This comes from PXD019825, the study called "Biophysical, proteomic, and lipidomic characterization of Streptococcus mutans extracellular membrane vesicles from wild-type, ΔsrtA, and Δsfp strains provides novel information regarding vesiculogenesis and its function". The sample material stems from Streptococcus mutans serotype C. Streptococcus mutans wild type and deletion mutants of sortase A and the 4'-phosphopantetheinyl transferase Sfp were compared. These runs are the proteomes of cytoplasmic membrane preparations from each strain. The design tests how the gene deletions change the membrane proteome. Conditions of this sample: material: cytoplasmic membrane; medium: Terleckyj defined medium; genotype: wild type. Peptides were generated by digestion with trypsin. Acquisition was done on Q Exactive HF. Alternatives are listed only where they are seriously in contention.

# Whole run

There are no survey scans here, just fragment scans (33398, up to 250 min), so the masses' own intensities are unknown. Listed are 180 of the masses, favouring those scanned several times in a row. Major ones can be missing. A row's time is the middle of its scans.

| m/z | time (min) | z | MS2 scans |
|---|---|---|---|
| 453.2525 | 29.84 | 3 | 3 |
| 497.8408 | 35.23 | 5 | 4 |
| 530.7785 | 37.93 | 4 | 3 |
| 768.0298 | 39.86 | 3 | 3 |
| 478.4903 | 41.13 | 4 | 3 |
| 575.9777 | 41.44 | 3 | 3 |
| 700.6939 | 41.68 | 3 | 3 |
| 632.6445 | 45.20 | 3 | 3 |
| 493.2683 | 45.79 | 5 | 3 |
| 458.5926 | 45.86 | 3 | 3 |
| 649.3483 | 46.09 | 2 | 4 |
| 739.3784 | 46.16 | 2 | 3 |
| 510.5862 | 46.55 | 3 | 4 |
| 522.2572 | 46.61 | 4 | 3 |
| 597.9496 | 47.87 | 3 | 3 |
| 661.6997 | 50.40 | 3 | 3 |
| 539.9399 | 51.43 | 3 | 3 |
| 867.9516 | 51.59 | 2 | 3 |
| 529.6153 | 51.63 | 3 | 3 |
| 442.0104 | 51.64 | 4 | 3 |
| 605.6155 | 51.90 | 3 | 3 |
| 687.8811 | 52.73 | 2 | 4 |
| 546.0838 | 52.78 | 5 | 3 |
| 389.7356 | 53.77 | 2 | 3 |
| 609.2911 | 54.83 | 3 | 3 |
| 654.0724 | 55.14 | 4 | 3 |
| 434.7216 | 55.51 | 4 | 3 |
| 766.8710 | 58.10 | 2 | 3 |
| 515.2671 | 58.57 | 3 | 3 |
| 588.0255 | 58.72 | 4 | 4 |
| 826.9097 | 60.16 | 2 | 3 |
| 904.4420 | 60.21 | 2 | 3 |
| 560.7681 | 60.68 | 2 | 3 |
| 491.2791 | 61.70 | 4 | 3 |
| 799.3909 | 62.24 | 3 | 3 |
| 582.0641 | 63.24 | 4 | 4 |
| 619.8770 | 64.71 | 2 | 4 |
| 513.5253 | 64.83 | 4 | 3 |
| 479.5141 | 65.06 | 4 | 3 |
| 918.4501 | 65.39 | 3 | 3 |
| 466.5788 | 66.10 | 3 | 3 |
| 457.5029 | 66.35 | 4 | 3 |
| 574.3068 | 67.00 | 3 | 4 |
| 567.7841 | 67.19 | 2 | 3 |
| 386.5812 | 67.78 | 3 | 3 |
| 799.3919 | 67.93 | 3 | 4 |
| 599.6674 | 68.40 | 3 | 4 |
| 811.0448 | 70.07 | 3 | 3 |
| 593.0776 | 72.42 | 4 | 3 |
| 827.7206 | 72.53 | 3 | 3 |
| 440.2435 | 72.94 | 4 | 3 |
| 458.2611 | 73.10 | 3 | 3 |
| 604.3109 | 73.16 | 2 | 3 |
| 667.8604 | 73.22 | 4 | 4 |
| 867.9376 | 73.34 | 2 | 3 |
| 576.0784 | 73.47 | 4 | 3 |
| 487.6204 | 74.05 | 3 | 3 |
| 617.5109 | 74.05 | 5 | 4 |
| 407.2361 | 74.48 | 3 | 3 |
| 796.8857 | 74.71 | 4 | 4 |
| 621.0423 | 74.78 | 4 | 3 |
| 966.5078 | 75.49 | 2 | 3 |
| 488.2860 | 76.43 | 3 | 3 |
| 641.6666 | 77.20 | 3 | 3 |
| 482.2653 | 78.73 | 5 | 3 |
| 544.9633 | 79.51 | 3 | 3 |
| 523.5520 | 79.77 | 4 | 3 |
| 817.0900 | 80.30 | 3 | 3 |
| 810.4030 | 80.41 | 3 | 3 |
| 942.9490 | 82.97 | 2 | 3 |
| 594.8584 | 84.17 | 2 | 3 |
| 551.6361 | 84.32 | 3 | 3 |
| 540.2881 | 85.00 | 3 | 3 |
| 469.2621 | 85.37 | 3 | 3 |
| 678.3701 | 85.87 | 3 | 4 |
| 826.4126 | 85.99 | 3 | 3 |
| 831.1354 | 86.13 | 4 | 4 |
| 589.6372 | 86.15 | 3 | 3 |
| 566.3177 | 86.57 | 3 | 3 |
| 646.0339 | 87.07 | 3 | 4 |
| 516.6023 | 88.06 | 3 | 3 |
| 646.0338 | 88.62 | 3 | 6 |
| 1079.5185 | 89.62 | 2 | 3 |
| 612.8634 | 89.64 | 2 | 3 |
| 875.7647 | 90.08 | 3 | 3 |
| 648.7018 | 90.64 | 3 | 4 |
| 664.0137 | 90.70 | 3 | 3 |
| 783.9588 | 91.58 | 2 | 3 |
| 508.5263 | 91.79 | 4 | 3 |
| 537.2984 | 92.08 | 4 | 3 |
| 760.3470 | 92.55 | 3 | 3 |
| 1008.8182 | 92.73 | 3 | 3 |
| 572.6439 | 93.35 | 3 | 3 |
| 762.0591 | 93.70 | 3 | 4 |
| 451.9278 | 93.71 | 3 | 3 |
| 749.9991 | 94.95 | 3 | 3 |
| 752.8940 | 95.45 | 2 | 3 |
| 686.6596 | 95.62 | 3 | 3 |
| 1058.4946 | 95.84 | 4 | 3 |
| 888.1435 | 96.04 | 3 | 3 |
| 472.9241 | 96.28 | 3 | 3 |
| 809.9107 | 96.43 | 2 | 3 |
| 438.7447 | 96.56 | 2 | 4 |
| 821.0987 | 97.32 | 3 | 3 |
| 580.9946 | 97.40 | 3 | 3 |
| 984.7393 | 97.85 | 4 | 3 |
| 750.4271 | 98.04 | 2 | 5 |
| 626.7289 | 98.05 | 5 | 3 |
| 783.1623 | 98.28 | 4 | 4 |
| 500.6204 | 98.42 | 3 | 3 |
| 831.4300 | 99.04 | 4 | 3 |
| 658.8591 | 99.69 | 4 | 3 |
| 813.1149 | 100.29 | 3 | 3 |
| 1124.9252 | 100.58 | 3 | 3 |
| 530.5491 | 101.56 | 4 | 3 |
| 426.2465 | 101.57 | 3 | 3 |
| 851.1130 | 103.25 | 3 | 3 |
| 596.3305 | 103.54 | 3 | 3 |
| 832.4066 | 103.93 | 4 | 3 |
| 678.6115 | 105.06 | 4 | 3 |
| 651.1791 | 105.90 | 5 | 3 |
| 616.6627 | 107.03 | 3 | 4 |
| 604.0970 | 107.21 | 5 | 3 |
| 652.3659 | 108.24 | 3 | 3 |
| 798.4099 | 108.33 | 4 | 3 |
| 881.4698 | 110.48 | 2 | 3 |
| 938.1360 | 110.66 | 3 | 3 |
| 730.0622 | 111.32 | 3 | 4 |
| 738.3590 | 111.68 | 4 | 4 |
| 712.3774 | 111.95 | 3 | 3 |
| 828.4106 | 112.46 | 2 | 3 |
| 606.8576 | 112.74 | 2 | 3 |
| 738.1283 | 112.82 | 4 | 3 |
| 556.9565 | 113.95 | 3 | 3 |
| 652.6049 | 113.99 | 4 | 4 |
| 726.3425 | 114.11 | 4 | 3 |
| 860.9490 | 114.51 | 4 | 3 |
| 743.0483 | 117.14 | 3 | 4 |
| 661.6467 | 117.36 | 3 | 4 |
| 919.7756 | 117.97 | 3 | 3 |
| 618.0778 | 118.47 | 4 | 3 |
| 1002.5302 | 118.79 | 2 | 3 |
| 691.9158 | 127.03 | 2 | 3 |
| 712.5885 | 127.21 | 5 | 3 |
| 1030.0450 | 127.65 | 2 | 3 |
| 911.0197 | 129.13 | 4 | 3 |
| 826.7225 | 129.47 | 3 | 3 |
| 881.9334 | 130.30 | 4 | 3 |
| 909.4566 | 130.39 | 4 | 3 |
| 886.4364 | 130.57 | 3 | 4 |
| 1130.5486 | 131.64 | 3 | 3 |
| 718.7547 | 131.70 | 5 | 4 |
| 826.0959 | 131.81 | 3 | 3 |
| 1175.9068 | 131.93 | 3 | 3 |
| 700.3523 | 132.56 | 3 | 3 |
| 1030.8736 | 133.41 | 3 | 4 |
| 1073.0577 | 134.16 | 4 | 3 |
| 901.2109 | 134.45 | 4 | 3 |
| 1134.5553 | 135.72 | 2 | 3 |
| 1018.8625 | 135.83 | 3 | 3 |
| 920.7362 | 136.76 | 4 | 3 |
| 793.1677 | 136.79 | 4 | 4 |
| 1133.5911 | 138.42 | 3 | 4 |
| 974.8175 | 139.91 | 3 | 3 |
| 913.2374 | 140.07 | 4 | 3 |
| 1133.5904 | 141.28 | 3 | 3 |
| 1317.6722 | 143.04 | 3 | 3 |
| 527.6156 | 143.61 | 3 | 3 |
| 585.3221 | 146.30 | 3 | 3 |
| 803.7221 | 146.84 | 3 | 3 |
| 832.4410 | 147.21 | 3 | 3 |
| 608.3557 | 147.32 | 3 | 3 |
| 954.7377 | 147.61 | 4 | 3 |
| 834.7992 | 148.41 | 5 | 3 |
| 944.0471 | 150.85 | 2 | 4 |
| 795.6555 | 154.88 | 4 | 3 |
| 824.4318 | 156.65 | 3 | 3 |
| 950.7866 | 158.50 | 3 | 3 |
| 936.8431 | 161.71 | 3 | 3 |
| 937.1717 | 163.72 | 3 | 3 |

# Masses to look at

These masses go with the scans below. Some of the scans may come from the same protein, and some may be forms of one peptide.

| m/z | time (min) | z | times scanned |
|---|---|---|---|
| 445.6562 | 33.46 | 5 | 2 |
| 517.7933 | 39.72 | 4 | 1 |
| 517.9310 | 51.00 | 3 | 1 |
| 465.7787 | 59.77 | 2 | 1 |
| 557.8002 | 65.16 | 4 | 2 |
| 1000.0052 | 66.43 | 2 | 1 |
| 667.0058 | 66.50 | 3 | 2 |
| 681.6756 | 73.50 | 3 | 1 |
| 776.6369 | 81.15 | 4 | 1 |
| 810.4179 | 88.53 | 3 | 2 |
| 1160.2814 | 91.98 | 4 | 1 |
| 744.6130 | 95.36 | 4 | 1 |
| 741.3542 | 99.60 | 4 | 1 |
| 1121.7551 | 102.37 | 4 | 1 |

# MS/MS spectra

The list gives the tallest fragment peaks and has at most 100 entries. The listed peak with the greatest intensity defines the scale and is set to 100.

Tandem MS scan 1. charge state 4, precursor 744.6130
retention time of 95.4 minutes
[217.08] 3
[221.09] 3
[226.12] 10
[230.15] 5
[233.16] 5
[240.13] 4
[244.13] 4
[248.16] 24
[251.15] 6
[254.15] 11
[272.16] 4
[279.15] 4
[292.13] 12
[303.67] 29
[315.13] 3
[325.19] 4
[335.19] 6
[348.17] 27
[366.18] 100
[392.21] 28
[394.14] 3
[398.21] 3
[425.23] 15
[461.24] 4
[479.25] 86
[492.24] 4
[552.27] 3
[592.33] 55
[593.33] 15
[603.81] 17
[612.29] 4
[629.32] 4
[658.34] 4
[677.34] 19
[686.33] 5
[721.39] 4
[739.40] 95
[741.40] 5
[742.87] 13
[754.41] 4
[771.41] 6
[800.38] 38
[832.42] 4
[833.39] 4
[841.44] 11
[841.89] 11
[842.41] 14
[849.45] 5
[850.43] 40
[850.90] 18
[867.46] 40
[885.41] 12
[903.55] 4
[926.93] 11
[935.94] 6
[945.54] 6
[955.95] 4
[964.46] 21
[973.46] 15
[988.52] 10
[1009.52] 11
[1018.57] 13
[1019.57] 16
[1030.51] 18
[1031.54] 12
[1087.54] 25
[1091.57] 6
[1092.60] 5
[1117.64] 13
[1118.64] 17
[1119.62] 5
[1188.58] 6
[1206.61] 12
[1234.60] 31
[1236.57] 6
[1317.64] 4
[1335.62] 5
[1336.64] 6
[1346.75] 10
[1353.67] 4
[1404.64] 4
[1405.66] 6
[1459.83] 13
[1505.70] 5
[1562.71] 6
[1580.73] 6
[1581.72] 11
Ion assignments: 248.16 y2; 335.19 y3; 392.21 y4; 479.25 y5; 592.33 y6; 739.40 y7; 867.46 y8; 1030.51 y9; 1087.54 y10; 1188.58 y11; 885.41 y16(2+); 366.18 b3; 1206.61 b10; 603.81 b10(2+); 1353.67 b11; 677.34 b11(2+); 742.87 b12(2+); 800.38 b13(2+); 850.90 b14(2+); 973.46 b17(2+); 230.15 y2-H2O; 461.24 y5-H2O; 721.39 y7-H2O; 849.45 y8-H2O; 850.43 y8-NH3; 425.23 y8-H2O(2+); 629.32 y12-H2O(2+); 348.17 b3-H2O; 1581.72 b13-H2O; 841.89 b14-H2O(2+); 935.94 b16-H2O(2+); 964.46 b17-H2O(2+); 217.08 int(DT); 221.09 int(GY); 251.15 int(IH); 292.13 int(YQ); 394.14 int(FMD)
Proposed peptide: DIHPEYRPVVFMDTSTGYQFLSGSTK, near certain

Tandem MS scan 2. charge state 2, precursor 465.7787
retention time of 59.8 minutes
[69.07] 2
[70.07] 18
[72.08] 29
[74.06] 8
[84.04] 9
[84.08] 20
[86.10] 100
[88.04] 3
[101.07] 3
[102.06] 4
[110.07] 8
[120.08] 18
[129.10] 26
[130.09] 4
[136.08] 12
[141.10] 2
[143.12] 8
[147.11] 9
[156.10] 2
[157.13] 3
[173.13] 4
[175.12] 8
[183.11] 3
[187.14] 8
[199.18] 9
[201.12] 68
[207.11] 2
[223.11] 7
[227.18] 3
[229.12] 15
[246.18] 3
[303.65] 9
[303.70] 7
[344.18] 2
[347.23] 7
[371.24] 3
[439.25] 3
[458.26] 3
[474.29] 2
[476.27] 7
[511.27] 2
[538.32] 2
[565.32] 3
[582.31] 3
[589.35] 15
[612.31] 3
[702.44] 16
Ion assignments: 147.11 y1; 246.18 y2; 347.23 y3; 476.27 y4; 589.35 y5; 702.44 y6; 229.12 b2; 129.10 y1-H2O; 130.09 y1-NH3; 458.26 y4-H2O; 88.04 a1; 201.12 a2; 199.18 int(LL-CO); 227.18 int(LL); 72.08 imm(V); 74.06 imm(T); 84.04 imm(E-H2O); 84.08 imm(K-NH3); 86.10 imm(L/I); 102.06 imm(E)
Proposed peptide: DLLIETVK, near certain

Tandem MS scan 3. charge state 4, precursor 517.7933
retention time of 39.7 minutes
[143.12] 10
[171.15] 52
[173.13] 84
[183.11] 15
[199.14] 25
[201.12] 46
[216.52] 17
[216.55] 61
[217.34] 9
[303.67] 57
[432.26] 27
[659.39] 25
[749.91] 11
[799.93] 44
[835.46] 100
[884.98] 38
Ion assignments: 432.26 y4; 659.39 y6; 799.93 y15(2+); 835.46 y16(2+); 884.98 y17(2+); 201.12 b2; 183.11 b2-H2O; 173.13 a2; 171.15 int(VV-CO); 199.14 int(VV)
Proposed peptide: VTVVATGVRPDKADQVSGIR, very likely

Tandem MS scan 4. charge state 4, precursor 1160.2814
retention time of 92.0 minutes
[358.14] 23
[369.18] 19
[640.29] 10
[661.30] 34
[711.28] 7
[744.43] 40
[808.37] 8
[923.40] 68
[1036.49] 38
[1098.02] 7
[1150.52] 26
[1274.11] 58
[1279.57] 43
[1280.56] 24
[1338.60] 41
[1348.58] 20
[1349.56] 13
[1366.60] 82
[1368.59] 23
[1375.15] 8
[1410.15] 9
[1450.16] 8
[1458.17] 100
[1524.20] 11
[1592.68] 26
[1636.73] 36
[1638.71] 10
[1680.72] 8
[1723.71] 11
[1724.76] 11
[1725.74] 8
Ion assignments: 744.43 y5; 1274.11 y22(2+); 1338.60 y23(2+); 1458.17 y26(2+); 1636.73 y29(2+); 661.30 b5; 808.37 b6; 923.40 b7; 1036.49 b8; 1150.52 b9; 1279.57 b10; 640.29 b10(2+); 1366.60 b11; 1592.68 b13; 1723.71 b14; 1348.58 b11-H2O; 1349.56 b11-NH3; 358.14 int(PEM); 369.18 int(PAAE)
Proposed peptide: RQNFDFDLNESPEMPAAEPQQTQSSSEPQQSAFGDWNLRR, very likely

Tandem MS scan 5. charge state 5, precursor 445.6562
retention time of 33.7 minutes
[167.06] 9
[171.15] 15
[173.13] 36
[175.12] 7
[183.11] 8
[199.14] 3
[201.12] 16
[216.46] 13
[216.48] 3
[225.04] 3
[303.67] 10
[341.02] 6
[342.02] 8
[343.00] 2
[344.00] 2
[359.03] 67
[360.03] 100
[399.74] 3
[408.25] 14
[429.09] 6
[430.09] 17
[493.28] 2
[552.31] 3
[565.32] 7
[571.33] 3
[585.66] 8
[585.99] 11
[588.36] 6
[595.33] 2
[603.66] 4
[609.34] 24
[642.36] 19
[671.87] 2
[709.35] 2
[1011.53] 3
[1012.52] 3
Ion assignments: 175.12 y1; 588.36 y5; 408.25 y7(2+); 565.32 y10(2+); 585.66 y16(3+); 609.34 y17(3+); 642.36 y18(3+); 201.12 b2; 571.33 y5-NH3; 399.74 y7-NH3(2+); 183.11 b2-H2O; 173.13 a2; 585.99 y16(3+) 13C
Proposed peptide: VTVVATGVRPDKADQVSGIRR, very likely

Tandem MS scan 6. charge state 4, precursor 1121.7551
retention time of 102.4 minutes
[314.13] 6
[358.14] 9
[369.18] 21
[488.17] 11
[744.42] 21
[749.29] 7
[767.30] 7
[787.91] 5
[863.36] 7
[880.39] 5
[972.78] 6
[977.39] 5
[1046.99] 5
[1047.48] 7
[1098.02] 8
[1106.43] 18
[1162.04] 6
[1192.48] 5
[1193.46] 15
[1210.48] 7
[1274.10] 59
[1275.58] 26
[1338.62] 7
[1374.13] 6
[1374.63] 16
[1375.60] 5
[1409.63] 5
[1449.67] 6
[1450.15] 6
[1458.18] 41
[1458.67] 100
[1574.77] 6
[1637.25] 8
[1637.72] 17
Ion assignments: 744.42 y5; 1574.77 y13; 787.91 y13(2+); 1046.99 y18(2+); 1274.10 y22(2+); 1338.62 y23(2+); 1374.13 y24(2+); 1458.18 y26(2+); 767.30 b6; 880.39 b7; 1210.48 b10; 1449.67 y26-NH3(2+); 488.17 b4-NH3; 749.29 b6-H2O; 863.36 b7-NH3; 977.39 b8-NH3; 1106.43 b9-NH3; 1192.48 b10-H2O; 1193.46 b10-NH3; 314.13 int(ESP); 358.14 int(PEM); 369.18 int(PAAE); 1047.48 y18(2+) 13C; 1374.63 y24(2+) 13C; 1458.67 y26(2+) 13C
Proposed peptide: QNFDFDLNESPEMPAAEPQQTQSSSEPQQSAFGDWNLRR picked at isotope +2, very likely

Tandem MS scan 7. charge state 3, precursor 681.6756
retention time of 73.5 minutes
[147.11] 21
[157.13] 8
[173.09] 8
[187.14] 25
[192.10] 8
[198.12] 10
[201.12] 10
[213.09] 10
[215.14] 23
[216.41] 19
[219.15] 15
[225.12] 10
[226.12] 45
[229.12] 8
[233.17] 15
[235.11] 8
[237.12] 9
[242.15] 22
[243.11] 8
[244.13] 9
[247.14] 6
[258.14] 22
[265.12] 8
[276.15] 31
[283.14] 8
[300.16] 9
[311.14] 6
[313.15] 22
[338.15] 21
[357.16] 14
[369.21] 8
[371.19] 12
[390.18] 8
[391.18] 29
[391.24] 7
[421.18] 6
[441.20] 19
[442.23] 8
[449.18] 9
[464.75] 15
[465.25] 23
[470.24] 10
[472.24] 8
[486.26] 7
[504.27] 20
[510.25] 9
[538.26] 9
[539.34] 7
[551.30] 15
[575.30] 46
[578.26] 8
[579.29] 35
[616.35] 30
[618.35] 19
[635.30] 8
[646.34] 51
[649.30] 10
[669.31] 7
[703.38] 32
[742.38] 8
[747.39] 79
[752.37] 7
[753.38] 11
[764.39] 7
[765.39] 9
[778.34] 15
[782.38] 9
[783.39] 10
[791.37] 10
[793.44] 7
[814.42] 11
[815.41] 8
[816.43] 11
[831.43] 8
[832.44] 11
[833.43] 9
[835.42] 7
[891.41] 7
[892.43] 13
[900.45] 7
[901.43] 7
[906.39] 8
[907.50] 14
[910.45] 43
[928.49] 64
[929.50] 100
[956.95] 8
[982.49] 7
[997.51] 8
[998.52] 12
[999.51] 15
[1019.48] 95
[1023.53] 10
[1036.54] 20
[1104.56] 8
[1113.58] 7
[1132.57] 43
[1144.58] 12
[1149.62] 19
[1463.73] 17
Ion assignments: 147.11 y1; 276.15 y2; 391.18 y3; 504.27 y4; 575.30 y5; 646.34 y6; 747.39 y7; 910.45 y8; 1023.53 y9; 1463.73 y13; 242.15 b2; 371.19 b3; 442.23 b4; 579.29 b5; 791.37 b7; 1019.48 b9; 510.25 b9(2+); 1132.57 b10; 258.14 y2-H2O; 486.26 y4-H2O; 225.12 b2-NH3; 551.30 a5; 1104.56 a10; 226.12 int(TAA-H2O); 244.13 int(TAA); 300.16 int(ALD); 338.15 int(EAH); 421.18 int(AHPD); 441.20 int(PDID)
Proposed peptide: LQEAHPDIDIYTAALDEK picked at isotope +1, very likely

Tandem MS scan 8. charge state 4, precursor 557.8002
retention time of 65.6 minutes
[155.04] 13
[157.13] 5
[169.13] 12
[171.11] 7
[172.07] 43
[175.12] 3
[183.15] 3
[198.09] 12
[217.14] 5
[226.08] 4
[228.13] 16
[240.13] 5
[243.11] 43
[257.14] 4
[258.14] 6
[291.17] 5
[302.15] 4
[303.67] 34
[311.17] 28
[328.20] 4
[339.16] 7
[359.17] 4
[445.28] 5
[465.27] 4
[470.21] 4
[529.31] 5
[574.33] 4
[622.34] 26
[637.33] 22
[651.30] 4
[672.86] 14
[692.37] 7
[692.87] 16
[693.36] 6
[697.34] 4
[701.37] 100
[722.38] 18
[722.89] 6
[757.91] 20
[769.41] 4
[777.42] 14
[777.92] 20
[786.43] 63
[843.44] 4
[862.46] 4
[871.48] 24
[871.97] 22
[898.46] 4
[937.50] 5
Ion assignments: 445.28 y4; 574.33 y5; 529.31 y9(2+); 622.34 y11(2+); 672.86 y12(2+); 701.37 y13(2+); 757.91 y14(2+); 786.43 y15(2+); 871.48 y17(2+); 172.07 b2; 243.11 b3; 328.20 y6-H2O(2+); 692.37 y13-H2O(2+); 777.42 y15-H2O(2+); 777.92 y15-NH3(2+); 862.46 y17-H2O(2+); 155.04 b2-NH3; 226.08 b3-NH3; 339.16 b4-NH3; 470.21 b5-NH3; 171.11 int(GI); 228.13 int(GIG); 302.15 int(LMG); 359.17 int(MGIG)
Proposed peptide: GNALMGIGIGTGEERVVEAARK, near certain

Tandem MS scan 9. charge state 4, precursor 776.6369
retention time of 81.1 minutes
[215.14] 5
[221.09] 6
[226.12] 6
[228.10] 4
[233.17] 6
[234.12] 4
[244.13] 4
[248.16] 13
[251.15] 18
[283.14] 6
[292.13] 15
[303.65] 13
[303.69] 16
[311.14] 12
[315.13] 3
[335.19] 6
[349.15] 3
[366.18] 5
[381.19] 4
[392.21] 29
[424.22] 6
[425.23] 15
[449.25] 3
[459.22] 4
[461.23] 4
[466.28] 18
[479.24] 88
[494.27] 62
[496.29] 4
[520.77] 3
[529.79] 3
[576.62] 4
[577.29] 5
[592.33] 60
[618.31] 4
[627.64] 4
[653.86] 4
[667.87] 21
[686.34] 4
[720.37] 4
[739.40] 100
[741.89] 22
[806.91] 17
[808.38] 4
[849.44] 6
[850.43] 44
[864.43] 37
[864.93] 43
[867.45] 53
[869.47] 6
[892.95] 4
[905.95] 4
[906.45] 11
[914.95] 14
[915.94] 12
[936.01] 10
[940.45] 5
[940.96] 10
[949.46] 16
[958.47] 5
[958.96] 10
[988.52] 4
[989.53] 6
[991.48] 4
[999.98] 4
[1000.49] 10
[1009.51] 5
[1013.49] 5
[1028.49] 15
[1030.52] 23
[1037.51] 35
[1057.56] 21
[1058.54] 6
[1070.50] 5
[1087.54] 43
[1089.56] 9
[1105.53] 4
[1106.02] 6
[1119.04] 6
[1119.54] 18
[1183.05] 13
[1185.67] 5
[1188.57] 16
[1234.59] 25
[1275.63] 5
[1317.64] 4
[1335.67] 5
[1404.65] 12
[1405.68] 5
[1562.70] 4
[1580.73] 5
Compared with scan 1, this peptide measures about 128.10 Da heavier. Recurring here: scan 1's y4, y5, y6, y7, y8, y9, y10 and y11. Shifted by that mass, divided by the ion's charge: that scan's b3 to 494.27 (b4 here), b10(2+) to 667.87 (b11(2+) here), b12(2+) to 806.91 (b13(2+) here), b13(2+) to 864.43 (b14(2+) here), b14(2+) to 914.95 (b15(2+) here).
Ion assignments: 248.16 y2; 335.19 y3; 392.21 y4; 479.24 y5; 592.33 y6; 739.40 y7; 867.45 y8; 1030.52 y9; 1087.54 y10; 1188.57 y11; 1275.63 y12; 244.13 b2; 494.27 b4; 720.37 b6; 667.87 b11(2+); 806.91 b13(2+); 864.43 b14(2+); 576.62 b14(3+); 914.95 b15(2+); 958.47 b16(2+); 1037.51 b18(2+); 1119.04 b19(2+); 1183.05 b20(2+); 461.23 y5-H2O; 849.44 y8-H2O; 850.43 y8-NH3; 425.23 y8-H2O(2+); 1013.49 y9-NH3; 1070.50 y10-NH3; 226.12 b2-H2O; 1119.54 b9-NH3; 905.95 b15-H2O(2+); 906.45 b15-NH3(2+); 949.46 b16-H2O(2+); 999.98 b17-H2O(2+); 1000.49 b17-NH3(2+); 1028.49 b18-H2O(2+); 466.28 a4; 221.09 int(GY); 251.15 int(IH); 292.13 int(YQ); 349.15 int(GYQ); 366.18 int(DIH); 864.93 b14(2+) 13C; 958.96 b16(2+) 13C
Proposed peptide: KDIHPEYRPVVFMDTSTGYQFLSGSTK, near certain

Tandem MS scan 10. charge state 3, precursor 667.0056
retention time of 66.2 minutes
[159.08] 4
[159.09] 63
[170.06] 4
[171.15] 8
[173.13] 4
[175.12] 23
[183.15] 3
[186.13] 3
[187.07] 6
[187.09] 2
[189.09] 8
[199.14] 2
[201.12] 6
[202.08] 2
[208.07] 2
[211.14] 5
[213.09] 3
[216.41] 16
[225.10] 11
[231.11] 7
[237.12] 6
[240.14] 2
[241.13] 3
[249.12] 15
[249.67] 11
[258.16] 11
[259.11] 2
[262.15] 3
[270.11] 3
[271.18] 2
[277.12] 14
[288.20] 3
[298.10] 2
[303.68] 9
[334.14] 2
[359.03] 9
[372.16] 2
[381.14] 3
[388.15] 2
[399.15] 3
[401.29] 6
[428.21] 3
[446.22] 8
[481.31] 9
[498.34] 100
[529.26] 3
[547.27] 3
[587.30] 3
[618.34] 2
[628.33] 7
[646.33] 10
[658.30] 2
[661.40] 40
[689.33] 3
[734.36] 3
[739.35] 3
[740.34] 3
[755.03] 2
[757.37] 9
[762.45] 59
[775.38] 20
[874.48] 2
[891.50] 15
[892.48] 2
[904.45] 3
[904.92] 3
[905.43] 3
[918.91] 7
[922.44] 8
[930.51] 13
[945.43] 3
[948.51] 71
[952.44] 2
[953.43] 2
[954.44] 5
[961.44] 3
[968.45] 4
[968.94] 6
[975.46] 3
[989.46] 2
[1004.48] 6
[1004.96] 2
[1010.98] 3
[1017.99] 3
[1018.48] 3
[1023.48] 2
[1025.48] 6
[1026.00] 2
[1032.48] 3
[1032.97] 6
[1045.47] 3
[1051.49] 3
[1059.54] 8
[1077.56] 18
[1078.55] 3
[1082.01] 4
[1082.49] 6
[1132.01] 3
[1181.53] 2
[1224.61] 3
Ion assignments: 175.12 y1; 288.20 y2; 401.29 y3; 498.34 y4; 249.67 y4(2+); 661.40 y5; 762.45 y6; 891.50 y7; 948.51 y8; 1077.56 y9; 189.09 b2; 446.22 b4; 547.27 b5; 646.33 b6; 775.38 b7; 922.44 b8; 1051.49 b9; 271.18 y2-NH3; 481.31 y4-NH3; 930.51 y8-H2O; 1059.54 y9-H2O; 428.21 b4-H2O; 529.26 b5-H2O; 628.33 b6-H2O; 757.37 b7-H2O; 618.34 a6; 159.08 int(EG-CO); 173.13 int(TV-CO); 183.15 int(PL-CO); 187.07 int(EG); 201.12 int(TV); 211.14 int(PL); 249.12 int(EF-CO); 259.11 int(EF-H2O); 277.12 int(EF); 334.14 int(FEG)
Proposed peptide: TSKETVEFEGETYPLIR, near certain

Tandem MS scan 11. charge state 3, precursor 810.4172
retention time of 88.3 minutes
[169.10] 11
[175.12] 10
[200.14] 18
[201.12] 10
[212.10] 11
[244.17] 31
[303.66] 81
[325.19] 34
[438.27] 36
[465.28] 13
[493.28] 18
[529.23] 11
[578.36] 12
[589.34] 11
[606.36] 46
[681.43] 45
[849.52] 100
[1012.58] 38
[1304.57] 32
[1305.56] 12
Ion assignments: 244.17 y2; 681.43 y6; 849.52 y8; 1012.58 y9; 200.14 b2; 1304.57 b11; 169.10 int(PA); 201.12 int(SI); 212.10 int(PN); 325.19 int(PNL); 438.27 int(PNLL); 493.28 int(PAPNL); 606.36 int(PAPNLL)
Proposed peptide: AKYYYSIDGENIYPAPNLLPK, very likely

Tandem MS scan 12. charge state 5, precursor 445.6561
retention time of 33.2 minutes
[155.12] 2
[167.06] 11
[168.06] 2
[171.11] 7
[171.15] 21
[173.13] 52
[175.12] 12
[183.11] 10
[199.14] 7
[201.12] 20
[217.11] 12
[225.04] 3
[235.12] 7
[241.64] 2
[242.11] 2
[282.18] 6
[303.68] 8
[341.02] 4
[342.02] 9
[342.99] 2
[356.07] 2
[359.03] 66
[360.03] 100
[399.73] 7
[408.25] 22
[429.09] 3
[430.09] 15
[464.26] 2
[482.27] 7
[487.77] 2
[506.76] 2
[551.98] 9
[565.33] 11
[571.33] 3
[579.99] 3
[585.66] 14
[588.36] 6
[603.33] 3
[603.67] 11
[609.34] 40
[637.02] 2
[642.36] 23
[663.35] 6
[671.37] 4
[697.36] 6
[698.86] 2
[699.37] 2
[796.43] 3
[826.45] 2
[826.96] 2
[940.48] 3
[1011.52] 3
The same precursor as scan 5. The peaks in common include scan 5's b2, y1, y5, y7(2+), y10(2+), y16(3+), y17(3+) and y18(3+).
Ion assignments: 175.12 y1; 588.36 y5; 408.25 y7(2+); 565.33 y10(2+); 671.37 y12(2+); 551.98 y15(3+); 585.66 y16(3+); 609.34 y17(3+); 642.36 y18(3+); 201.12 b2; 571.33 y5-NH3; 399.73 y7-NH3(2+); 183.11 b2-H2O; 282.18 b3-H2O; 173.13 a2; 171.11 int(VA); 171.15 int(VV-CO); 199.14 int(VV)
Proposed peptide: VTVVATGVRPDKADQVSGIRR, near certain

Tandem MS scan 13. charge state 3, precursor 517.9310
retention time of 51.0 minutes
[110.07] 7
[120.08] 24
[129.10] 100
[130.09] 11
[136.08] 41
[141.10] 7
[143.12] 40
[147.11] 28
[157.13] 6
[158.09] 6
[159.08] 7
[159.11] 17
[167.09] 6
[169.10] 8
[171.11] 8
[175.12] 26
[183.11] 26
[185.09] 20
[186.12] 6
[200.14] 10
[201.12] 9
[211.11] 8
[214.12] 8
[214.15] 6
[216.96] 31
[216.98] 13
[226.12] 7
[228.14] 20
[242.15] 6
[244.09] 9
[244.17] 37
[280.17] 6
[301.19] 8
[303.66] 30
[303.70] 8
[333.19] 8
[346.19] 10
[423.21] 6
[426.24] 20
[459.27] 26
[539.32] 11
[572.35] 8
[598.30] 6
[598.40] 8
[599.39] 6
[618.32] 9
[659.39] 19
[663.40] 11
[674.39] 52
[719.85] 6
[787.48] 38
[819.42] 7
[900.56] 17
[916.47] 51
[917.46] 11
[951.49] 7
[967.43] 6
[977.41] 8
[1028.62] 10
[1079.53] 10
Ion assignments: 175.12 y1; 346.19 y3; 459.27 y4; 572.35 y5; 659.39 y6; 819.42 y7; 916.47 y8; 1079.53 y9; 214.12 b2; 158.09 y1-NH3; 618.32 b5-H2O; 186.12 a2; 423.21 int(MKY); 136.08 imm(Y)
Proposed peptide: VNMKYPC(cam)SILNGR, near certain

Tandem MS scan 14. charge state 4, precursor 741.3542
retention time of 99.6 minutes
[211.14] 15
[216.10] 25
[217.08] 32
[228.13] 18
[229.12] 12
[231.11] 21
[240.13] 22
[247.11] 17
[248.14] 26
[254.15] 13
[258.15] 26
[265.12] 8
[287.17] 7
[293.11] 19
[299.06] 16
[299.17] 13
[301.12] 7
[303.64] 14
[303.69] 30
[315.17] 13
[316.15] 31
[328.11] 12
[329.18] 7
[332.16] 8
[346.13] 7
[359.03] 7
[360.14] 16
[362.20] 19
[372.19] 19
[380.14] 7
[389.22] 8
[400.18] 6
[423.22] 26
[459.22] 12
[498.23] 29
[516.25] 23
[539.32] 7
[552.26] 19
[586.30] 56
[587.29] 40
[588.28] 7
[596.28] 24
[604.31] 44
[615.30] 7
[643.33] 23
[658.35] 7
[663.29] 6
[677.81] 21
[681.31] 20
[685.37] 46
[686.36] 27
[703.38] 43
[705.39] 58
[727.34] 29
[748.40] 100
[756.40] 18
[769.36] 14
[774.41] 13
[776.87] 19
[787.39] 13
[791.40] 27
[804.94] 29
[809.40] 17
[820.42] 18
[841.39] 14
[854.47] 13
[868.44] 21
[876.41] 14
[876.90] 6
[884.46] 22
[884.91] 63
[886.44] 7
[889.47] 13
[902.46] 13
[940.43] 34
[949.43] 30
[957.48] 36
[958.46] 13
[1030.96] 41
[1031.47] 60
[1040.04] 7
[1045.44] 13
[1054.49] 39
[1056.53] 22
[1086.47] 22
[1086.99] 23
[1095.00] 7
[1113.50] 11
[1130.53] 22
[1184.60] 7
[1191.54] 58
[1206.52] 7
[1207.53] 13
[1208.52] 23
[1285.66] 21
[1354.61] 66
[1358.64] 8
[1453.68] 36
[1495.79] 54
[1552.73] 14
Ion assignments: 423.22 y3; 552.26 y4; 681.31 y5; 809.40 y6; 940.43 y7; 1054.49 y8; 1191.54 y9; 596.28 y9(2+); 1354.61 y10; 677.81 y10(2+); 1453.68 y11; 727.34 y11(2+); 1552.73 y12; 776.87 y12(2+); 841.39 y13(2+); 884.91 y14(2+); 949.43 y15(2+); 1030.96 y16(2+); 1095.00 y17(2+); 1130.53 y18(2+); 389.22 b3; 604.31 b6; 703.38 b7; 774.41 b8; 902.46 b9; 258.15 y2-H2O; 663.29 y5-H2O; 791.40 y6-H2O; 876.41 y14-NH3(2+); 1086.47 y17-NH3(2+); 372.19 b3-NH3; 459.22 b4-NH3; 516.25 b5-NH3; 586.30 b6-H2O; 587.29 b6-NH3; 685.37 b7-H2O; 756.40 b8-H2O; 884.46 b9-H2O; 248.14 a2; 216.10 int(SGA); 217.08 int(ES); 228.13 int(GAV); 229.12 int(EV); 265.12 int(YE-CO); 293.11 int(YE); 299.17 int(VAQ); 315.17 int(SGAV); 316.15 int(SEV); 328.11 int(ESE-H2O); 329.18 int(LSGA); 346.13 int(ESE); 380.14 int(YES); 1031.47 y16(2+) 13C
Proposed peptide: QFLSGAVAQYESEVVYHNMKEEFEK, near certain
Likely also present: GVTEEVATVADGQVLPITQVHDPVFSQK, 4+, precursor 741.89. Ions: 362.20 y3; 615.30 b6; 705.39 y6; 820.42 y7; 957.48 b10; 1184.60 y10; 1285.66 y11; 1495.79 y13

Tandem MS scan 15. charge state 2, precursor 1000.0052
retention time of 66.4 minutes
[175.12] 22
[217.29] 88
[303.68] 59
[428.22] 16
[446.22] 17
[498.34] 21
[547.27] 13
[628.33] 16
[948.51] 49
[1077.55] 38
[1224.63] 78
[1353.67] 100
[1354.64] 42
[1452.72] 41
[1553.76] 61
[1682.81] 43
Same neutral mass as scan 10, at another charge and at about the same time. Recurring here: that scan's b4, b5, y1, y4, y8 and y9.
Ion assignments: 175.12 y1; 498.34 y4; 948.51 y8; 1077.55 y9; 1224.63 y10; 1353.67 y11; 1452.72 y12; 1553.76 y13; 1682.81 y14; 446.22 b4; 547.27 b5; 428.22 b4-H2O; 628.33 b6-H2O
Proposed peptide: TSKETVEFEGETYPLIR, near certain

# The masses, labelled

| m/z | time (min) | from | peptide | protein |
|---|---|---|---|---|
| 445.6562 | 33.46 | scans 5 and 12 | VTVVATGVRPDKADQVSGIRR | ftsZ |
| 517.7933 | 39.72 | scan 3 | VTVVATGVRPDKADQVSGIR | ftsZ |
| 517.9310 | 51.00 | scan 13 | VNMKYPC(cam)SILNGR | FeS assembly protein SufB (Q8DTP0) |
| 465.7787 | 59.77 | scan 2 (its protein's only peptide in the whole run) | DLLIETVK | Polysaccharide biosynthesis protein (A0AAX1K2P6) (rests on one peptide) |
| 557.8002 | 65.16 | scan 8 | GNALMGIGIGTGEERVVEAARK | ftsZ |
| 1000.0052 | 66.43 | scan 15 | TSKETVEFEGETYPLIR | rpmE2 |
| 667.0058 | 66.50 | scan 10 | TSKETVEFEGETYPLIR | rpmE2 |
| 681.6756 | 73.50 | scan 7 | LQEAHPDIDIYTAALDEK picked at isotope +1 | upp |
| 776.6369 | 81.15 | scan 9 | KDIHPEYRPVVFMDTSTGYQFLSGSTK | rpmE2 |
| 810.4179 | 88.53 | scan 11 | AKYYYSIDGENIYPAPNLLPK | Septum formation initiator family protein (A0AAX1K1V6) |
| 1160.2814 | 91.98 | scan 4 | RQNFDFDLNESPEMPAAEPQQTQSSSEPQQSAFGDWNLRR | ftsZ |
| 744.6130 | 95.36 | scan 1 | DIHPEYRPVVFMDTSTGYQFLSGSTK | rpmE2 |
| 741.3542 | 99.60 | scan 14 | QFLSGAVAQYESEVVYHNMKEEFEK | FeS assembly protein SufB (Q8DTP0) |
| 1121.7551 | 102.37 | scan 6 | QNFDFDLNESPEMPAAEPQQTQSSSEPQQSAFGDWNLRR picked at isotope +2 | ftsZ |

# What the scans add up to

- Scans 1, 9, 10 and 15: 3 peptides of Large ribosomal subunit protein bL31B (rpmE2, Q8DTN5). These scans cover residues 3-46 of its 80 residues.
- Scans 3, 4, 5, 6, 8 and 12: 5 peptides of Cell division protein FtsZ (ftsZ, Q8DVD9). These scans cover residues 223-244, 309-329 and 356-395 of its 434 residues.
- Scans 13 and 14: 2 peptides of FeS assembly protein SufB (SMU_1293c, Q8DTP0). These scans cover residues 109-133 and 290-302 of its 460 residues.